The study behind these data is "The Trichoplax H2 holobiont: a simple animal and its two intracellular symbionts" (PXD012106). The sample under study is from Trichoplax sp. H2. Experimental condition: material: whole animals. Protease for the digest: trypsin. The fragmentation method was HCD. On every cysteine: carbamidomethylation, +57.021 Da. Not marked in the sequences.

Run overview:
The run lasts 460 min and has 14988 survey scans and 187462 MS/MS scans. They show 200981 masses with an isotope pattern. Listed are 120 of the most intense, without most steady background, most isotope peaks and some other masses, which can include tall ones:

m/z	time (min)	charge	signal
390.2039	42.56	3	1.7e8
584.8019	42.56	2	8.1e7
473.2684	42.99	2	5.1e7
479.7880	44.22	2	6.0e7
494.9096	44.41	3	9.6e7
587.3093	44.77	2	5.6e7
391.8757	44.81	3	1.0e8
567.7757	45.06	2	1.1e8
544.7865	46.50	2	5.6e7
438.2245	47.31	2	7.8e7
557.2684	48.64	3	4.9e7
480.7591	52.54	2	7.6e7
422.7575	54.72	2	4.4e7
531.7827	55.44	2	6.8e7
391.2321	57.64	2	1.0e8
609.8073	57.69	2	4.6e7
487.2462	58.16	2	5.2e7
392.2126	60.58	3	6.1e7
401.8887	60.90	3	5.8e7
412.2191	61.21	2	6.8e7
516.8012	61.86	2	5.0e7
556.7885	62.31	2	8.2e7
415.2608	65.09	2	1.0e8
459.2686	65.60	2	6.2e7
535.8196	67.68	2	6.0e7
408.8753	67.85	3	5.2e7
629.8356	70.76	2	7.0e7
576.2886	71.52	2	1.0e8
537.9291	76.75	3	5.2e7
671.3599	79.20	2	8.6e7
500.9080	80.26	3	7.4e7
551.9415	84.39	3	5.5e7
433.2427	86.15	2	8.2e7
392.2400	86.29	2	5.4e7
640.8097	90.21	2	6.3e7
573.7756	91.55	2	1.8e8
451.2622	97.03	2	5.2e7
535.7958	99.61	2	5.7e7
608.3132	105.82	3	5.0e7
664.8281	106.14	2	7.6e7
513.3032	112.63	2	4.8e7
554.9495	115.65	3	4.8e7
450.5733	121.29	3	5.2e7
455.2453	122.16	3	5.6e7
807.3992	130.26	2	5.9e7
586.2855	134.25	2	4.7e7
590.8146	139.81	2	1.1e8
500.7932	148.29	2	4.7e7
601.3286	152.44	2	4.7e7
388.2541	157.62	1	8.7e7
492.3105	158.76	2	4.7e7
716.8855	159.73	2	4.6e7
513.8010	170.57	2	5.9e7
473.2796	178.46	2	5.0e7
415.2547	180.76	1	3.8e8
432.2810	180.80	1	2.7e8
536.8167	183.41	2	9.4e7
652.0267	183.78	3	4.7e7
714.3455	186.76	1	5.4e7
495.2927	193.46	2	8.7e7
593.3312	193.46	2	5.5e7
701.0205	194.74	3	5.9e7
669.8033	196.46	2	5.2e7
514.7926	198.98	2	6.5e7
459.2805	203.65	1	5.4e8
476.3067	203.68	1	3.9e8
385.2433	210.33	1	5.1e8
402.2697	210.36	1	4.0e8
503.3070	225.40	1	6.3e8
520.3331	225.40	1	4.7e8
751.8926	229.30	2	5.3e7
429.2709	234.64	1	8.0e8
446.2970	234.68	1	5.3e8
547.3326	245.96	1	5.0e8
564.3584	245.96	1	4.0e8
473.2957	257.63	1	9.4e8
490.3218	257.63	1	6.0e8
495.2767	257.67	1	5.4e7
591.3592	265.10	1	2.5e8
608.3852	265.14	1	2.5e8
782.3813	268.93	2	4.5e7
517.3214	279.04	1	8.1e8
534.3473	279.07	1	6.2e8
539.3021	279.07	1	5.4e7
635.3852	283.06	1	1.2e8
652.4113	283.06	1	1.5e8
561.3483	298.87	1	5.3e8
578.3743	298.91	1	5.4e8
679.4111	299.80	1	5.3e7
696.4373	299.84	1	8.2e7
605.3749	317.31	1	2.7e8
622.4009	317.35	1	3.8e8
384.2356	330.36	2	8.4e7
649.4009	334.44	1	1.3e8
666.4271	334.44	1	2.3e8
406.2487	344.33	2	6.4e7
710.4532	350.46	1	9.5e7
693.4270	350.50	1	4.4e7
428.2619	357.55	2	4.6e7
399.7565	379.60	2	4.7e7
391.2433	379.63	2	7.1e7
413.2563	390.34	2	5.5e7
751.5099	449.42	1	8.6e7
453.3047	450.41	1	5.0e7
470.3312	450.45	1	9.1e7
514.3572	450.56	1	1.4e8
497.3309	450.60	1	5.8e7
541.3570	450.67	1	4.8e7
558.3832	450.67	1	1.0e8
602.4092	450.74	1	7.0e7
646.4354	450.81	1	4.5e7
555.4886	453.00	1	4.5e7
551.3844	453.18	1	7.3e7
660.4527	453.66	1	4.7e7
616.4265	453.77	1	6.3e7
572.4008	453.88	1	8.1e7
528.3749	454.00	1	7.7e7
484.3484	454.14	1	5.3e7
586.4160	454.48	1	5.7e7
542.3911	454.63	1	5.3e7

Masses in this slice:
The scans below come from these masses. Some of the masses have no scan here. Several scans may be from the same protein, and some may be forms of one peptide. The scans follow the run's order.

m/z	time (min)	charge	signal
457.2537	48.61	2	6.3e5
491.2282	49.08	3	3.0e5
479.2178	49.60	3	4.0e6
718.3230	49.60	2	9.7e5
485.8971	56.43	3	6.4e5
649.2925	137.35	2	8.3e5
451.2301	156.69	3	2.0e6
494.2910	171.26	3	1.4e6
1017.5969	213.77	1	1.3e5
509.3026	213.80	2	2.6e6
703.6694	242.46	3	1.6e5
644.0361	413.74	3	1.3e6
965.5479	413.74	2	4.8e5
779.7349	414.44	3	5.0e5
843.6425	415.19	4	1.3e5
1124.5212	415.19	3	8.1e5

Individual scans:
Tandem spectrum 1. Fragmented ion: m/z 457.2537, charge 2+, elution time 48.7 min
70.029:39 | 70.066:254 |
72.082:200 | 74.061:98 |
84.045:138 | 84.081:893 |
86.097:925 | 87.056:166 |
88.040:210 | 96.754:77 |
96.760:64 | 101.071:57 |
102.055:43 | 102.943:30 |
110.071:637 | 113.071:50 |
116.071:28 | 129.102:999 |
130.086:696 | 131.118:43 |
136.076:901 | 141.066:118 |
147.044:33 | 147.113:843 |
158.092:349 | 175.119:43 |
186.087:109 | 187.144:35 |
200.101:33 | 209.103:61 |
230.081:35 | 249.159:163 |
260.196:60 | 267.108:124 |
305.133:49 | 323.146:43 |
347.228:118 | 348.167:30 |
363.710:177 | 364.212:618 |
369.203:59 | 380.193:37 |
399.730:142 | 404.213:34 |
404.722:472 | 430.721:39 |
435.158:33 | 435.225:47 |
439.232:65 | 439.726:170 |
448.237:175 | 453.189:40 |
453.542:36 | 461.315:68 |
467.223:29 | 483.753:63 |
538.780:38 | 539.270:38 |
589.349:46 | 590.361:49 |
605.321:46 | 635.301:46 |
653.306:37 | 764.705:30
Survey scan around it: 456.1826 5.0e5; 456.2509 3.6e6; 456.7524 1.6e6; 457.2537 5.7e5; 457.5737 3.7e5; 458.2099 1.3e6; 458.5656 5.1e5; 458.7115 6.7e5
Peaks accounted for: 74.061 imm(T), 84.081 imm(K-NH3), 86.097 imm(L/I), 129.102 y1-H2O, 130.086 y1-NH3, 136.076 imm(Y), 147.113 y1, 260.196 y2, 347.228 y3, 404.213 b4
Match: KSTSYSLK
Match probability: 40%
Close rivals: none found
Protein: Vacuolar protein sorting-associated protein 41 homolog (TRIADDRAFT_54975, B3RQG1, Trichoplax adhaerens), if the peptide is right

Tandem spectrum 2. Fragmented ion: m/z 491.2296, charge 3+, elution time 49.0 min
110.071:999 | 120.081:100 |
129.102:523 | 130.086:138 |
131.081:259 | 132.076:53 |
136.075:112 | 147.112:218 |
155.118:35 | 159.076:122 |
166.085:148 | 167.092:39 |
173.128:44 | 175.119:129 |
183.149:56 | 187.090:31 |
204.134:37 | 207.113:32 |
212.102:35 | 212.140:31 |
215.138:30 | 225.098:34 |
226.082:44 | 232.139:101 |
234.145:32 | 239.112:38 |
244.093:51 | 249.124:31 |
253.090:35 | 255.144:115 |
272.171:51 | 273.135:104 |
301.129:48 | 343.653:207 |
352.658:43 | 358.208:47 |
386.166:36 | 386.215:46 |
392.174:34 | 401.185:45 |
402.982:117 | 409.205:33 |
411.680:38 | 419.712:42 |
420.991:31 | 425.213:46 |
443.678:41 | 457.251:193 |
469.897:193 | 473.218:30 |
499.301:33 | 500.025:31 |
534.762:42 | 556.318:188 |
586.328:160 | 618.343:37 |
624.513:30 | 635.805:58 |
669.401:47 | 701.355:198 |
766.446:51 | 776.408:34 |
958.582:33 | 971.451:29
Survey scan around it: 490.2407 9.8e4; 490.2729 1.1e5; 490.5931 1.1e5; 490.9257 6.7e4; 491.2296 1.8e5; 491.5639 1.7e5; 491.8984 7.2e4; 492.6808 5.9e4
Peaks accounted for: 110.071 imm(H), 136.075 imm(Y), 175.119 y1, 255.144 y2-NH3, 272.171 y2, 273.135 a2, 301.129 b2, 386.166 b6++, 386.215 y3, 419.712 y7++, 443.678 b7++, 469.897 precursor-CH4SO+++, 499.301 y4, 586.328 y5, 701.355 y6
Match: HYM(+15.99)VSHDSINPR
Match probability: 99%
Close rivals: none found
Protein: GST C-terminal domain-containing protein (TRIADDRAFT_24899, B3RX23, Trichoplax adhaerens)

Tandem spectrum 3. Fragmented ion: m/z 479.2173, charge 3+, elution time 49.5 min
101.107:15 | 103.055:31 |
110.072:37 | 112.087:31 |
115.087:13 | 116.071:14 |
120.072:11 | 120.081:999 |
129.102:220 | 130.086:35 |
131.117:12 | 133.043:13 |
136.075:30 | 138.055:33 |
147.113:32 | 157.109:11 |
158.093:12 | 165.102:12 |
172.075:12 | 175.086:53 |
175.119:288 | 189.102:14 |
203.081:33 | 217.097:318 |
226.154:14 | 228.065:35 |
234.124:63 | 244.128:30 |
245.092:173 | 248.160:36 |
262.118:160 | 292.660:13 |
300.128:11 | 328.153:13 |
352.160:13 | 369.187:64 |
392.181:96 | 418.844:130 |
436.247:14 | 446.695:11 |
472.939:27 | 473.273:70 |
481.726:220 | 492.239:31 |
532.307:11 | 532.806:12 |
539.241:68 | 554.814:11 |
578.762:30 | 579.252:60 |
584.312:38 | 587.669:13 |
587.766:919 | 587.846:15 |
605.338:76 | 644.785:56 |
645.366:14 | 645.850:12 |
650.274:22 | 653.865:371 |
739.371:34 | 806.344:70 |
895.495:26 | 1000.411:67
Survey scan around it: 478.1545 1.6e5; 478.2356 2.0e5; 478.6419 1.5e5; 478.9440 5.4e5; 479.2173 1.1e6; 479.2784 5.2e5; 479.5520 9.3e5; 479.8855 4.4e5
Peaks accounted for: 112.087 imm(R-NH3), 120.081 imm(F), 133.043 imm(C(cam)), 157.109 y1-H2O, 158.093 y1-NH3, 175.119 y1, 234.124 a2, 245.092 b2-NH3, 262.118 b2, 369.187 internal PDR, 392.181 y10+++, 481.726 y8++, 492.239 y4, 539.241 y9++, 578.762 y10-H2O++, 579.252 y10-NH3++, 587.766 y10++, 644.785 y11++, 806.344 y7
Match: FNPDRPGCTTDR
Match probability: 99%
Close rivals: none found
Protein: GST C-terminal domain-containing protein (TRIADDRAFT_24899, B3RX23, Trichoplax adhaerens)

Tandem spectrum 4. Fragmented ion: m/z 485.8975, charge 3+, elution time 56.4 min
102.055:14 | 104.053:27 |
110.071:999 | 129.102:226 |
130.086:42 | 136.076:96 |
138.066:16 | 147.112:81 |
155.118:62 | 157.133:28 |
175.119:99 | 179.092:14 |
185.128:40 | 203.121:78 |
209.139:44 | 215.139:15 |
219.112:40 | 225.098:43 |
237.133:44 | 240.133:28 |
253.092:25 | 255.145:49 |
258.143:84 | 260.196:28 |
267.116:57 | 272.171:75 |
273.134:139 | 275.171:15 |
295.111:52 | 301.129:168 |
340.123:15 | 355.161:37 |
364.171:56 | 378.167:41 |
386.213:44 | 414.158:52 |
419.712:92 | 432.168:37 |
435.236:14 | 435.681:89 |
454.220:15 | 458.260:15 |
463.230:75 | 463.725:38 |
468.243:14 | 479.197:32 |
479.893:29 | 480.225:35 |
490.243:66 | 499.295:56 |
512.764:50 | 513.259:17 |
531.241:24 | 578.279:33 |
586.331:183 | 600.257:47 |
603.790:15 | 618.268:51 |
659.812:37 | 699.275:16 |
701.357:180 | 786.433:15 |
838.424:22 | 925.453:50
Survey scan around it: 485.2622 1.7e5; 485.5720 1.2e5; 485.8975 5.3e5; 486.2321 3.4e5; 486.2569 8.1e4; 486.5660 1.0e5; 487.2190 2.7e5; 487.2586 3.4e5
Against scan 2, the neutral mass is about 16.00 Da lighter. The peaks in common include scan 2's b2, y1, y2, y3, y4, y5, y6 and y7++. Shifted by that mass, divided by the ion's charge: scan 2's b6++ to 378.167, b7++ to 435.681.
Peaks accounted for: 104.053 imm(M), 110.071 imm(H), 136.076 imm(Y), 175.119 y1, 225.098 internal SH, 253.092 internal HD, 255.145 y2-NH3, 267.116 internal YM-CO, 272.171 y2, 273.134 a2, 295.111 internal YM, 301.129 b2, 340.123 internal SHD, 378.167 b6++, 386.213 y3, 414.158 b3-H2O, 419.712 y7++, 432.168 b3, 435.681 b7++, 454.220 y8-H2O++, 463.230 y8++, 479.197 b8++, 479.893 precursor-H2O+++, 480.225 precursor-NH3+++, 499.295 y4, 512.764 y9++, 531.241 b4, 578.279 y10++, 586.331 y5, 600.257 b5-H2O, 618.268 b5, 659.812 y11++, 701.357 y6, 838.424 y7, 925.453 y8
Match: HYMVSHDSINPR
Match probability: 99%
Close rivals: none found
Protein: GST C-terminal domain-containing protein (TRIADDRAFT_24899, B3RX23, Trichoplax adhaerens)

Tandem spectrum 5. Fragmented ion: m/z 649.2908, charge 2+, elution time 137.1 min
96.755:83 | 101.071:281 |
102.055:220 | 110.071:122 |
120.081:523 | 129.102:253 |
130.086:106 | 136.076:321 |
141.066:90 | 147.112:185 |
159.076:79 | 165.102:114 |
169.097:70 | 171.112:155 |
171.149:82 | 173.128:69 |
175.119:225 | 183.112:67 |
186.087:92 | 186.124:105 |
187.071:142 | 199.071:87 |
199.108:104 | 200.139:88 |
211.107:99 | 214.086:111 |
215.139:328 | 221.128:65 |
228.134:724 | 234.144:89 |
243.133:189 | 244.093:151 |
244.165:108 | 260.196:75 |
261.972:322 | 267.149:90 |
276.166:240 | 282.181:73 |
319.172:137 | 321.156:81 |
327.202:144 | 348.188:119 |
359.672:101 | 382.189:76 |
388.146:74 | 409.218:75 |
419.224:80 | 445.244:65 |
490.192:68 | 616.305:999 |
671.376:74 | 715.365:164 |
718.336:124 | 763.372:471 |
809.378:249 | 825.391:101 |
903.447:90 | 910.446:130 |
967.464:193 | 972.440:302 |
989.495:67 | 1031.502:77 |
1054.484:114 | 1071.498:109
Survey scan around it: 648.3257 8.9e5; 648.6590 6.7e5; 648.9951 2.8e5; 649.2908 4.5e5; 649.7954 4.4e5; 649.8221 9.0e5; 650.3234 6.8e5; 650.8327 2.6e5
Peaks accounted for: 102.055 imm(E), 120.081 imm(F), 159.076 a2, 175.119 y1, 187.071 b2, 244.093 b3, 319.172 y3, 382.189 y7++, 388.146 b5, 616.305 y6, 763.372 y7, 910.446 y8, 967.464 y9, 1054.484 y10
Match: ADGSGFFPAESGR
Match probability: 90%
Close rivals: none found
Protein: GST C-terminal domain-containing protein (TRIADDRAFT_24899, B3RX23, Trichoplax adhaerens)
Further peaks fit a co-eluting peptide: INVYFNEASGGK [z=2] - 147.112 y1, 228.134 b2, 327.202 b3, 348.188 y4, 419.224 y5, 809.378 y8, 972.440 y9

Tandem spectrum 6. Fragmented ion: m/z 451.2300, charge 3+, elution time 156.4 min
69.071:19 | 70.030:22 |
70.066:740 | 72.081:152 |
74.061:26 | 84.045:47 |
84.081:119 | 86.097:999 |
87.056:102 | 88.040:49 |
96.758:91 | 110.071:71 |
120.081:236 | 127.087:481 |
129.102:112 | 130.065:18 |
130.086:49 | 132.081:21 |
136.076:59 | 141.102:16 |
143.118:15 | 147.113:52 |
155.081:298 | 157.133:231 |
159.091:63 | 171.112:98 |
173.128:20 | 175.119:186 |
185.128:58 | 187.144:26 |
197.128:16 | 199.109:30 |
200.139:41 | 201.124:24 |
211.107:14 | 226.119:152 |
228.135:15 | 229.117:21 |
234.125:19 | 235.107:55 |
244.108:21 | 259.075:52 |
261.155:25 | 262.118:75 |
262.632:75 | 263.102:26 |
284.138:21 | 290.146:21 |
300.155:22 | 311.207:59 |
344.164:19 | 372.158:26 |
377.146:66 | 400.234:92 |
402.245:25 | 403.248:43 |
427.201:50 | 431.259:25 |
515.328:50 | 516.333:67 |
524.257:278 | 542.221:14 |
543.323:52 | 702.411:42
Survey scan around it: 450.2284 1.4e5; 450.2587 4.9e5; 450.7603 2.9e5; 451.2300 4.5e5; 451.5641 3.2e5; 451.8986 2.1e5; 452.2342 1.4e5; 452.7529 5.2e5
Peaks accounted for: 70.066 imm(P), 86.097 imm(L/I), 87.056 imm(N), 88.040 imm(D), 110.071 imm(H), 120.081 imm(F), 127.087 a2, 155.081 b2, 157.133 internal AI-CO, 175.119 y1, 185.128 internal AI, 200.139 internal NL-CO, 201.124 internal ID-CO, 226.119 b3, 228.135 internal NL, 229.117 internal ID, 234.125 internal FN-CO, 235.107 internal DF-CO, 262.118 internal FN, 262.632 y4++, 263.102 internal DF, 290.146 y2, 300.155 internal AID, 377.146 internal DFN, 427.201 y3, 524.257 y4
Match: GPAIDFNLPHDR
Match probability: 98%
Close rivals: none found
Protein: GST C-terminal domain-containing protein (TRIADDRAFT_24899, B3RX23, Trichoplax adhaerens)

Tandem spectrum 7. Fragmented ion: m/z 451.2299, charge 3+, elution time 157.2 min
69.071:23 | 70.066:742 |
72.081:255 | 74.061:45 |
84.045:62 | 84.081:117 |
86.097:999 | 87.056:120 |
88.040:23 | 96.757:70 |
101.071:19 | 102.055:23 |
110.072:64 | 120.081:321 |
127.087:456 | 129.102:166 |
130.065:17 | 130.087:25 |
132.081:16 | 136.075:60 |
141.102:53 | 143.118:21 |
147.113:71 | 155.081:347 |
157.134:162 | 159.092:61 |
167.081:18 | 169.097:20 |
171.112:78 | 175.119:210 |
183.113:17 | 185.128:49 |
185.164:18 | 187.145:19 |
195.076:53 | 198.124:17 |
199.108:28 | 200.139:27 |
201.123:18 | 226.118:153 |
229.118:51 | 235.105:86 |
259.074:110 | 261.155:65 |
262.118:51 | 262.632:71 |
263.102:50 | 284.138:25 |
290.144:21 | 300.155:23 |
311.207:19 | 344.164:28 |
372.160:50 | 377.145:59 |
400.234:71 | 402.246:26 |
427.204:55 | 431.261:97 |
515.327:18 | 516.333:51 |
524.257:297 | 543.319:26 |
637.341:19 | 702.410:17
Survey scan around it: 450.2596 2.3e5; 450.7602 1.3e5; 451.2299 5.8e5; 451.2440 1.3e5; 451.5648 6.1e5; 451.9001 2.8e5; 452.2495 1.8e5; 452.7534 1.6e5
The same precursor as scan 6. The peaks in common include scan 6's b2, b3, y1, y2, y3, y4 and y4++.
Peaks accounted for: 70.066 imm(P), 86.097 imm(L/I), 87.056 imm(N), 88.040 imm(D), 110.072 imm(H), 120.081 imm(F), 127.087 a2, 141.102 internal PA-CO, 155.081 b2, 157.134 internal AI-CO, 169.097 internal PA, 175.119 y1, 185.128 internal AI, 198.124 a3, 201.123 internal ID-CO, 226.118 b3, 229.118 internal ID, 235.105 internal DF-CO, 262.118 internal FN, 262.632 y4++, 263.102 internal DF, 290.144 y2, 300.155 internal AID, 377.145 internal DFN, 427.204 y3, 524.257 y4, 637.341 y5
Match: GPAIDFNLPHDR
Match probability: 99%
Close rivals: none found
Protein: GST C-terminal domain-containing protein (TRIADDRAFT_24899, B3RX23, Trichoplax adhaerens)

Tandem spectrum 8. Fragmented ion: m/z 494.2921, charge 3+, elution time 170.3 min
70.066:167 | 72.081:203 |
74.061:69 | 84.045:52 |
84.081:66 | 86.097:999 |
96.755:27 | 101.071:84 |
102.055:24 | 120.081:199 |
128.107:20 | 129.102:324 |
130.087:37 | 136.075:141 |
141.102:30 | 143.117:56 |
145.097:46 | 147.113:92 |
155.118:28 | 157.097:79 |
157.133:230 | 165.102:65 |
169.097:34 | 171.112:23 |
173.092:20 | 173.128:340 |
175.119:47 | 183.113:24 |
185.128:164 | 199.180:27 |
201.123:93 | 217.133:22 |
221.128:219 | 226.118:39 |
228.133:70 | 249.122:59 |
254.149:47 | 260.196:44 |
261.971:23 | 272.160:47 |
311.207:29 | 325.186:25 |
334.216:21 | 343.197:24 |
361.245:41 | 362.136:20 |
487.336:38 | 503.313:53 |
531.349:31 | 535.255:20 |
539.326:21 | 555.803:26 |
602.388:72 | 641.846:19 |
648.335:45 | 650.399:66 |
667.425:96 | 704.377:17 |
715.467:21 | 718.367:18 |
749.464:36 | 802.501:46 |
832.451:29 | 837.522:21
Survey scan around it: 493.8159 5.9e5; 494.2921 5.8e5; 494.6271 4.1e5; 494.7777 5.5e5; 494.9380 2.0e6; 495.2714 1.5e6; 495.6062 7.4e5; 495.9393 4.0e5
Peaks accounted for: 70.066 imm(P), 74.061 y1++, 84.081 imm(K-NH3), 86.097 imm(L/I), 120.081 imm(F), 129.102 y1-H2O, 130.087 y1-NH3, 141.102 internal PA-CO, 143.117 internal GL-CO, 147.113 y1, 169.097 internal PA, 171.112 internal GL, 221.128 a2, 226.118 internal PAG, 228.133 internal IN, 249.122 b2, 260.196 y2, 325.186 internal INP, 334.216 y6++, 503.313 y10++, 650.399 y6-NH3, 667.425 y6, 837.522 y8
Match: TFINPAGLPGRPLK
Match probability: 90%
Close rivals: none found
Protein: glutamate carboxypeptidase II (TRIADDRAFT_64334, B3SAI0, Trichoplax adhaerens)
Further peaks fit a co-eluting peptide: LASLAAVTLK [z=2] - 185.128 b2, 272.160 b3, 361.245 y3, 531.349 y5, 602.388 y6, 715.467 y7, 802.501 y8

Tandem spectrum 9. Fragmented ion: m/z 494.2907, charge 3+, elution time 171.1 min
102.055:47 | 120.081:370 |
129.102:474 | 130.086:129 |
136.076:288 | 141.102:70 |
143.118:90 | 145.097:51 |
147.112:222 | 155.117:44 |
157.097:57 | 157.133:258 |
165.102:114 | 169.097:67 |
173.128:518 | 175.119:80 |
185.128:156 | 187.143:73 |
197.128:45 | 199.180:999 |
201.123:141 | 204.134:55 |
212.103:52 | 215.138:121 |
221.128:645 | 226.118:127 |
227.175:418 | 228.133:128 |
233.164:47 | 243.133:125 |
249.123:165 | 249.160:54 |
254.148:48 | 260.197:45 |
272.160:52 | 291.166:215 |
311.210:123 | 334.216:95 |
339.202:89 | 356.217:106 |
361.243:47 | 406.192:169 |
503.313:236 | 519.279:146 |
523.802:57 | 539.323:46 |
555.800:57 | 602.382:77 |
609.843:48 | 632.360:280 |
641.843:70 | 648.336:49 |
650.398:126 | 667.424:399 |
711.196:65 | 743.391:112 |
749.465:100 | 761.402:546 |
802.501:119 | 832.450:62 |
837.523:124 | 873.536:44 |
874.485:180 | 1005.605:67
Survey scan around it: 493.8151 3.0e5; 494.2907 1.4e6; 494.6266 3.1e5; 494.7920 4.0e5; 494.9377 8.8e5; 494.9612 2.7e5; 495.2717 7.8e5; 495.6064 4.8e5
The same precursor as scan 8. Recurring here: scan 8's b2, y1, y2, y6, y6++, y8 and y10++.
Peaks accounted for: 120.081 imm(F), 129.102 y1-H2O, 130.086 y1-NH3, 147.112 y1, 221.128 a2, 226.118 internal PAG, 249.123 b2, 260.197 y2, 334.216 y6++, 339.202 internal PAGL, 503.313 y10++, 650.398 y6-NH3, 667.424 y6, 837.523 y8
Match: TFINPAGLPGRPLK
Match probability: 90%
Close rivals: none found
Protein: glutamate carboxypeptidase II (TRIADDRAFT_64334, B3SAI0, Trichoplax adhaerens)

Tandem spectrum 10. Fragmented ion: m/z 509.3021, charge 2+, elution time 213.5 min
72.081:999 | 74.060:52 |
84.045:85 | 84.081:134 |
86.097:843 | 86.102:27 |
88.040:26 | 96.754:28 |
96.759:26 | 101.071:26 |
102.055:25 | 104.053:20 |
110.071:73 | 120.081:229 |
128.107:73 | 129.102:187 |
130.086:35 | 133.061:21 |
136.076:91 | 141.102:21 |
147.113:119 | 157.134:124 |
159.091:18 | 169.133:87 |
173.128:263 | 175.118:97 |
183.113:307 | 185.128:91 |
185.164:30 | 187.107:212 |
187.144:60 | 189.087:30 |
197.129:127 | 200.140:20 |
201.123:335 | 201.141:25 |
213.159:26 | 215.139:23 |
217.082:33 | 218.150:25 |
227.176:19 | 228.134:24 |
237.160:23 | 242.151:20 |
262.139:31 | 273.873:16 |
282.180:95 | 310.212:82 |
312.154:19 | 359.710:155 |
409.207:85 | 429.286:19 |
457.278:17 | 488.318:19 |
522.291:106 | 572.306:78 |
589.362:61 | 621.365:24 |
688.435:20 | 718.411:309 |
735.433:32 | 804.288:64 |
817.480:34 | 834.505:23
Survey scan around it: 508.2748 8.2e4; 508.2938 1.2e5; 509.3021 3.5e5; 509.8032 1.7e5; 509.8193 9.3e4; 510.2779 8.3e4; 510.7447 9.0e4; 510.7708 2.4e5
Peaks accounted for: 72.081 imm(V), 74.060 imm(T), 84.081 imm(K-NH3), 86.097 imm(L/I), 88.040 imm(D), 120.081 imm(F), 129.102 y1-H2O, 130.086 y1-NH3, 147.113 y1, 169.133 internal VP-CO, 173.128 a2, 183.113 b2-H2O, 185.164 internal VL-CO, 197.129 internal VP, 201.123 b2, 213.159 internal VL, 262.139 y2, 282.180 b3-H2O, 310.212 internal PVL, 359.710 y6++, 409.207 y3, 457.278 internal PVLF, 522.291 y4, 572.306 internal PVLFD, 621.365 y5, 718.411 y6, 817.480 y7
Match: VTVPVLFDK
Match probability: 99%
Close rivals: none found
Protein: GST C-terminal domain-containing protein (TRIADDRAFT_24899, B3RX23, Trichoplax adhaerens)

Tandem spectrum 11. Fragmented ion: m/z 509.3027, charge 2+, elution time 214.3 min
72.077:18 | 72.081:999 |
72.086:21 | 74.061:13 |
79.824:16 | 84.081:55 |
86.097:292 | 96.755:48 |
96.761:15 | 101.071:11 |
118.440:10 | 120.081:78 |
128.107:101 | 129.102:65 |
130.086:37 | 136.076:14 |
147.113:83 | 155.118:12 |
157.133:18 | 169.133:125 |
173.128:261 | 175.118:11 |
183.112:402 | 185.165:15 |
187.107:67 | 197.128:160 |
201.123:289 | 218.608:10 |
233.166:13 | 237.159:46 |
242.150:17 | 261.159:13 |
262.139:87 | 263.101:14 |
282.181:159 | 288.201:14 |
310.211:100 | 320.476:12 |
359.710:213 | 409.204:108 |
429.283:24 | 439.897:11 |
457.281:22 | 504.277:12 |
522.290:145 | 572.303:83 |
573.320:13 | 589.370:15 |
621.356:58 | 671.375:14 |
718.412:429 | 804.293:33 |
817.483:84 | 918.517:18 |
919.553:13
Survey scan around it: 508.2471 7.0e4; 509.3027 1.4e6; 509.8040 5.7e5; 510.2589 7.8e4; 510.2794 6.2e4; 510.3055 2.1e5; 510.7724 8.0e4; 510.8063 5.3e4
The same precursor as scan 10. Shared peaks include that scan's y1, y2, y3, y4, y5, y6, y6++ and y7.
Peaks accounted for: 72.081 imm(V), 74.061 imm(T), 84.081 imm(K-NH3), 86.097 imm(L/I), 120.081 imm(F), 129.102 y1-H2O, 130.086 y1-NH3, 147.113 y1, 169.133 internal VP-CO, 173.128 a2, 183.112 b2-H2O, 197.128 internal VP, 201.123 b2, 233.166 internal LF-CO, 261.159 internal LF, 262.139 y2, 263.101 internal FD, 282.181 b3-H2O, 310.211 internal PVL, 359.710 y6++, 409.204 y3, 457.281 internal PVLF, 504.277 y4-H2O, 522.290 y4, 572.303 internal PVLFD, 621.356 y5, 718.412 y6, 817.483 y7
Match: VTVPVLFDK
Match probability: 99%
Close rivals: none found
Protein: GST C-terminal domain-containing protein (TRIADDRAFT_24899, B3RX23, Trichoplax adhaerens)

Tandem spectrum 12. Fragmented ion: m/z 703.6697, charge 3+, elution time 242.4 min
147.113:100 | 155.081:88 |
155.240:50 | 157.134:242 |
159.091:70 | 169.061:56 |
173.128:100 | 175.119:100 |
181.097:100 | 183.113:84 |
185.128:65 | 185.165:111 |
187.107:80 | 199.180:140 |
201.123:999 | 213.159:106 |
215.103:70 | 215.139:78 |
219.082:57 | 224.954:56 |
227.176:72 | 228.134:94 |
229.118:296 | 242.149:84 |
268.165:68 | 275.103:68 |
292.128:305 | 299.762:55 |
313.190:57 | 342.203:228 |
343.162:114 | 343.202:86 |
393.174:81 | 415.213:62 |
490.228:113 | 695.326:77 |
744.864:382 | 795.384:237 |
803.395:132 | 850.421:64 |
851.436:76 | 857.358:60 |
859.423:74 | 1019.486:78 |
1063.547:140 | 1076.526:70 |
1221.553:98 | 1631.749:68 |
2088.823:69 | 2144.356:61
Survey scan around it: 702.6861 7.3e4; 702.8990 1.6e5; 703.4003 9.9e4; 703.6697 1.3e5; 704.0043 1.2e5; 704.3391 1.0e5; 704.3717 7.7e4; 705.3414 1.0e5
Peaks accounted for: 147.113 y1, 201.123 a2, 229.118 b2, 268.165 internal PGI, 393.174 internal YQT, 415.213 y3, 490.228 internal YQTP, 744.864 y13++, 795.384 y14++, 859.423 y15++, 1019.486 y8, 1221.553 y10
Match: DIYQTPGISDTINFEHMK
Match probability: 90%
Close rivals: none found
Protein: GST C-terminal domain-containing protein (TRIADDRAFT_24899, B3RX23, Trichoplax adhaerens)

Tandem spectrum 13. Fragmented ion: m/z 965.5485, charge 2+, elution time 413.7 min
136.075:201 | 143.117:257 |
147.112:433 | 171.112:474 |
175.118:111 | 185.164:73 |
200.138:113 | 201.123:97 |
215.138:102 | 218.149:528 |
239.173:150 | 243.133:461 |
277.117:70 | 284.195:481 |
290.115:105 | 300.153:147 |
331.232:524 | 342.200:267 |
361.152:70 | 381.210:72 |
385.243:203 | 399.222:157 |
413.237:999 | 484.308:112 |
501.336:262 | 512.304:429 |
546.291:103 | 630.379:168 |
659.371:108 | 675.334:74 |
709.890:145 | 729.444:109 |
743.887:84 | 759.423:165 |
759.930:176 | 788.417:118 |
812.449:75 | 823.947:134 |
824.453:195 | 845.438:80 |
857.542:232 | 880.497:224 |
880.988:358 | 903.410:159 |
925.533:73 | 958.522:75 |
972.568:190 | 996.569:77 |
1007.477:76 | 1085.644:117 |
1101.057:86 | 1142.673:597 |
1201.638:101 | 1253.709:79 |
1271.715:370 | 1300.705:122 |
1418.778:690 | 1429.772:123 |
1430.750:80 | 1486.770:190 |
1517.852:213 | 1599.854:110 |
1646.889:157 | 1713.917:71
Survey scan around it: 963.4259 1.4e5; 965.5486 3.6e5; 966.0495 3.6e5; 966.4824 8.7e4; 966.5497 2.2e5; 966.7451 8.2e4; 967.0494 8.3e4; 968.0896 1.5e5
Peaks accounted for: 143.117 a2, 147.112 y1, 171.112 b2, 200.138 y2-H2O, 201.123 y2-NH3, 215.138 internal IE-CO, 218.149 y2, 243.133 internal IE, 277.117 internal FE, 284.195 b3, 300.153 internal EGL, 331.232 y3, 342.200 internal VIE, 385.243 a4, 399.222 internal VEGI, 413.237 b4, 484.308 y5-NH3, 501.336 y5, 512.304 b5, 630.379 y6, 659.371 b6, 709.890 y13++, 729.444 y7, 743.887 b14++, 759.423 y14++, 759.930 y14++ 13C, 788.417 b7, 823.947 y15++, 824.453 y15++ 13C, 845.438 b8, 857.542 y8, 880.497 y16++, 958.522 b9, 972.568 y9, 1085.644 y10, 1142.673 y11, 1201.638 b11, 1253.709 y12-H2O, 1271.715 y12, 1300.705 b12, 1418.778 y13, 1486.770 b14, 1517.852 y14, 1599.854 b15, 1646.889 y15
Match: AVIEVFEGLDKVEGILAK
Match probability: 99%
Close rivals: none found
Protein: GST C-terminal domain-containing protein (TRIADDRAFT_24899, B3RX23, Trichoplax adhaerens)

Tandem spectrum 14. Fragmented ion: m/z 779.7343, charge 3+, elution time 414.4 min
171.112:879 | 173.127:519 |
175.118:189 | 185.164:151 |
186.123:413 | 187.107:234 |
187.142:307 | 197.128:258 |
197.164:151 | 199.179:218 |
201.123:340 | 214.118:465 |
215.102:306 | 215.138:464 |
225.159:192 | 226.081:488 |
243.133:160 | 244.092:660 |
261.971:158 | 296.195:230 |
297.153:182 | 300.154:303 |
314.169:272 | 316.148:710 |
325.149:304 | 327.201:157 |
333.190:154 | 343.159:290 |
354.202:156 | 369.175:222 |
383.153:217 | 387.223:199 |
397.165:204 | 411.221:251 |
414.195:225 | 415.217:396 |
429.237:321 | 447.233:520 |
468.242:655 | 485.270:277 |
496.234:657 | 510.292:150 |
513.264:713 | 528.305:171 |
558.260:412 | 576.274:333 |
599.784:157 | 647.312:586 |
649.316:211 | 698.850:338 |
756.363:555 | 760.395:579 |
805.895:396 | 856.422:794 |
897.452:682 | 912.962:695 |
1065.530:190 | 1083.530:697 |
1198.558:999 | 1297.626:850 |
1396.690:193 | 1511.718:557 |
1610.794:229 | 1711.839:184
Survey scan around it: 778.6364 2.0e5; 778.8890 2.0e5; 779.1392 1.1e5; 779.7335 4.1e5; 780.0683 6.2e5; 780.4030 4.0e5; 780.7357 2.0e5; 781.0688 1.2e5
Peaks accounted for: 171.112 b2, 173.127 internal TV-CO, 186.123 internal NV-CO, 187.107 internal VD-CO, 187.142 internal IT-CO, 197.128 internal IT-H2O, 201.123 internal TV, 214.118 internal NV, 215.102 internal VD, 215.138 internal IT, 226.081 internal EN-H2O, 243.133 internal LE, 244.092 internal EN, 300.154 b3, 314.169 internal VDV, 316.148 internal TVD, 325.149 internal ENV-H2O, 327.201 internal NVI, 333.190 y2, 343.159 internal ENV, 397.165 b4-NH3, 414.195 b4, 415.217 internal TVDV, 447.233 y4, 485.270 a5, 496.234 b5-NH3, 513.264 b5, 558.260 y5-H2O, 576.274 y5, 599.784 y10++, 647.312 y6, 649.316 y11++, 698.850 y12++, 756.363 y13++, 760.395 y7, 805.895 y14++, 856.422 y15++, 897.452 y8, 912.962 y16++, 1065.530 y9-H2O, 1083.530 y9, 1198.558 y10, 1297.626 y11, 1396.690 y12, 1511.718 y13, 1610.794 y14, 1711.839 y15
Match: GLENVITVDVVDWHLAEGGWK
Match probability: 99%
Close rivals: none found
Protein: GST C-terminal domain-containing protein (TRIADDRAFT_24899, B3RX23, Trichoplax adhaerens)

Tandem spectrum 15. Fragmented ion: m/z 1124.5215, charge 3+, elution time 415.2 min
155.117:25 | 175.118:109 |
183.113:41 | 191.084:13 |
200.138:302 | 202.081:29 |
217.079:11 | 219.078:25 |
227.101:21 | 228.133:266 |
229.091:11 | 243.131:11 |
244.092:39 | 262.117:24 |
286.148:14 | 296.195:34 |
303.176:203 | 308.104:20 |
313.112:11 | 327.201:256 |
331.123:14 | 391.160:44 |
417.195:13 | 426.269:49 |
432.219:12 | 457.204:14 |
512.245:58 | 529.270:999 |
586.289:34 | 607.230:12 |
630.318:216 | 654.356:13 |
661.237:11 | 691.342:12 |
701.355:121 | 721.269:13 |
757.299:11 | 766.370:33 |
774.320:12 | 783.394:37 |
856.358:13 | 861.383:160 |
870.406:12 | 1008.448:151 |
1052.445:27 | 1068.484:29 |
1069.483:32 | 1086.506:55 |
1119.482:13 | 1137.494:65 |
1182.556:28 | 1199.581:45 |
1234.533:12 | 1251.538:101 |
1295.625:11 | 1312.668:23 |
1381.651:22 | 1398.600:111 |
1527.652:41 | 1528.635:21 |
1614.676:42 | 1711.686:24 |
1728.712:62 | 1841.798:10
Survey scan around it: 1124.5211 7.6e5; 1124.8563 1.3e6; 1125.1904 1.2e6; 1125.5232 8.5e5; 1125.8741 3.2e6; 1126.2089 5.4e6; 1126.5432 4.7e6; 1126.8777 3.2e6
Peaks accounted for: 175.118 y1, 191.084 internal SM-CO, 200.138 a2, 202.081 internal NS, 217.079 internal ES, 219.078 internal SM, 227.101 internal PE, 228.133 b2, 229.091 internal NN, 243.131 internal EI, 244.092 internal NE, 262.117 internal FN, 286.148 y2-NH3, 303.176 y2, 308.104 internal FC, 313.112 internal NES-H2O, 327.201 b3, 331.123 internal NES, 391.160 internal EFN, 417.195 internal SSEI, 426.269 b4, 432.219 y3, 457.204 internal VNNE, 512.245 y4-NH3, 529.270 y4, 630.318 y5, 654.356 b6, 701.355 y6, 766.370 b7-NH3, 783.394 b7, 856.358 y14-NH3++, 861.383 y7, 1008.448 y8, 1068.484 b10-H2O, 1069.483 b10-NH3, 1086.506 b10, 1119.482 y9-H2O, 1137.494 y9, 1182.556 b11-NH3, 1199.581 b11, 1251.538 y10, 1312.668 b12, 1398.600 y11, 1527.652 y12, 1614.676 y13, 1711.686 y14-NH3, 1728.712 y14, 1841.798 y15
Match: NIVVNNESSEIISMLNSEFNEFCATPEQR
Match probability: 99%
Close rivals: none found
Protein: GST C-terminal domain-containing protein (TRIADDRAFT_24899, B3RX23, Trichoplax adhaerens)

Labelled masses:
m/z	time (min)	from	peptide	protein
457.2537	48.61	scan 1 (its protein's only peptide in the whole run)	KSTSYSLK (only a guess)	Vacuolar protein sorting-associated protein 41 homolog (B3RQG1), if the peptide is right (rests on one peptide)
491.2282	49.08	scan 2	HYM(+15.99)VSHDSINPR	GST C-terminal domain-containing protein (B3RX23)
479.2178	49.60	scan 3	FNPDRPGCTTDR	GST C-terminal domain-containing protein (B3RX23)
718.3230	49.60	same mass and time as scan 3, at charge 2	FNPDRPGCTTDR	GST C-terminal domain-containing protein (B3RX23)
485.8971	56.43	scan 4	HYMVSHDSINPR	GST C-terminal domain-containing protein (B3RX23)
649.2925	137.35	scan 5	ADGSGFFPAESGR	GST C-terminal domain-containing protein (B3RX23)
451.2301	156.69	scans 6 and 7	GPAIDFNLPHDR	GST C-terminal domain-containing protein (B3RX23)
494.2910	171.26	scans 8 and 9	TFINPAGLPGRPLK	glutamate carboxypeptidase II (B3SAI0)
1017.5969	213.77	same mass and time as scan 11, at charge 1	VTVPVLFDK	GST C-terminal domain-containing protein (B3RX23)
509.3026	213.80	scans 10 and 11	VTVPVLFDK	GST C-terminal domain-containing protein (B3RX23)
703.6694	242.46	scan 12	DIYQTPGISDTINFEHMK	GST C-terminal domain-containing protein (B3RX23)
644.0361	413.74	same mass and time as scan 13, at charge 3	AVIEVFEGLDKVEGILAK	GST C-terminal domain-containing protein (B3RX23)
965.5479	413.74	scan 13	AVIEVFEGLDKVEGILAK	GST C-terminal domain-containing protein (B3RX23)
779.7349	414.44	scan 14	GLENVITVDVVDWHLAEGGWK	GST C-terminal domain-containing protein (B3RX23)
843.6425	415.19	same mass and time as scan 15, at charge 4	NIVVNNESSEIISMLNSEFNEFCATPEQR	GST C-terminal domain-containing protein (B3RX23)
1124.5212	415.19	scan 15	NIVVNNESSEIISMLNSEFNEFCATPEQR	GST C-terminal domain-containing protein (B3RX23)

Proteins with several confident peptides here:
- Scans 2, 3, 4, 5, 6, 7, 10, 11, 12, 13, 14 and 15: 9 peptides of GST C-terminal domain-containing protein (TRIADDRAFT_24899, B3RX23, Trichoplax adhaerens). These scans cover residues 39-51, 74-106, 128-136, 139-167, 210-227, 277-294, 296-307 and 313-324 of its 329 residues.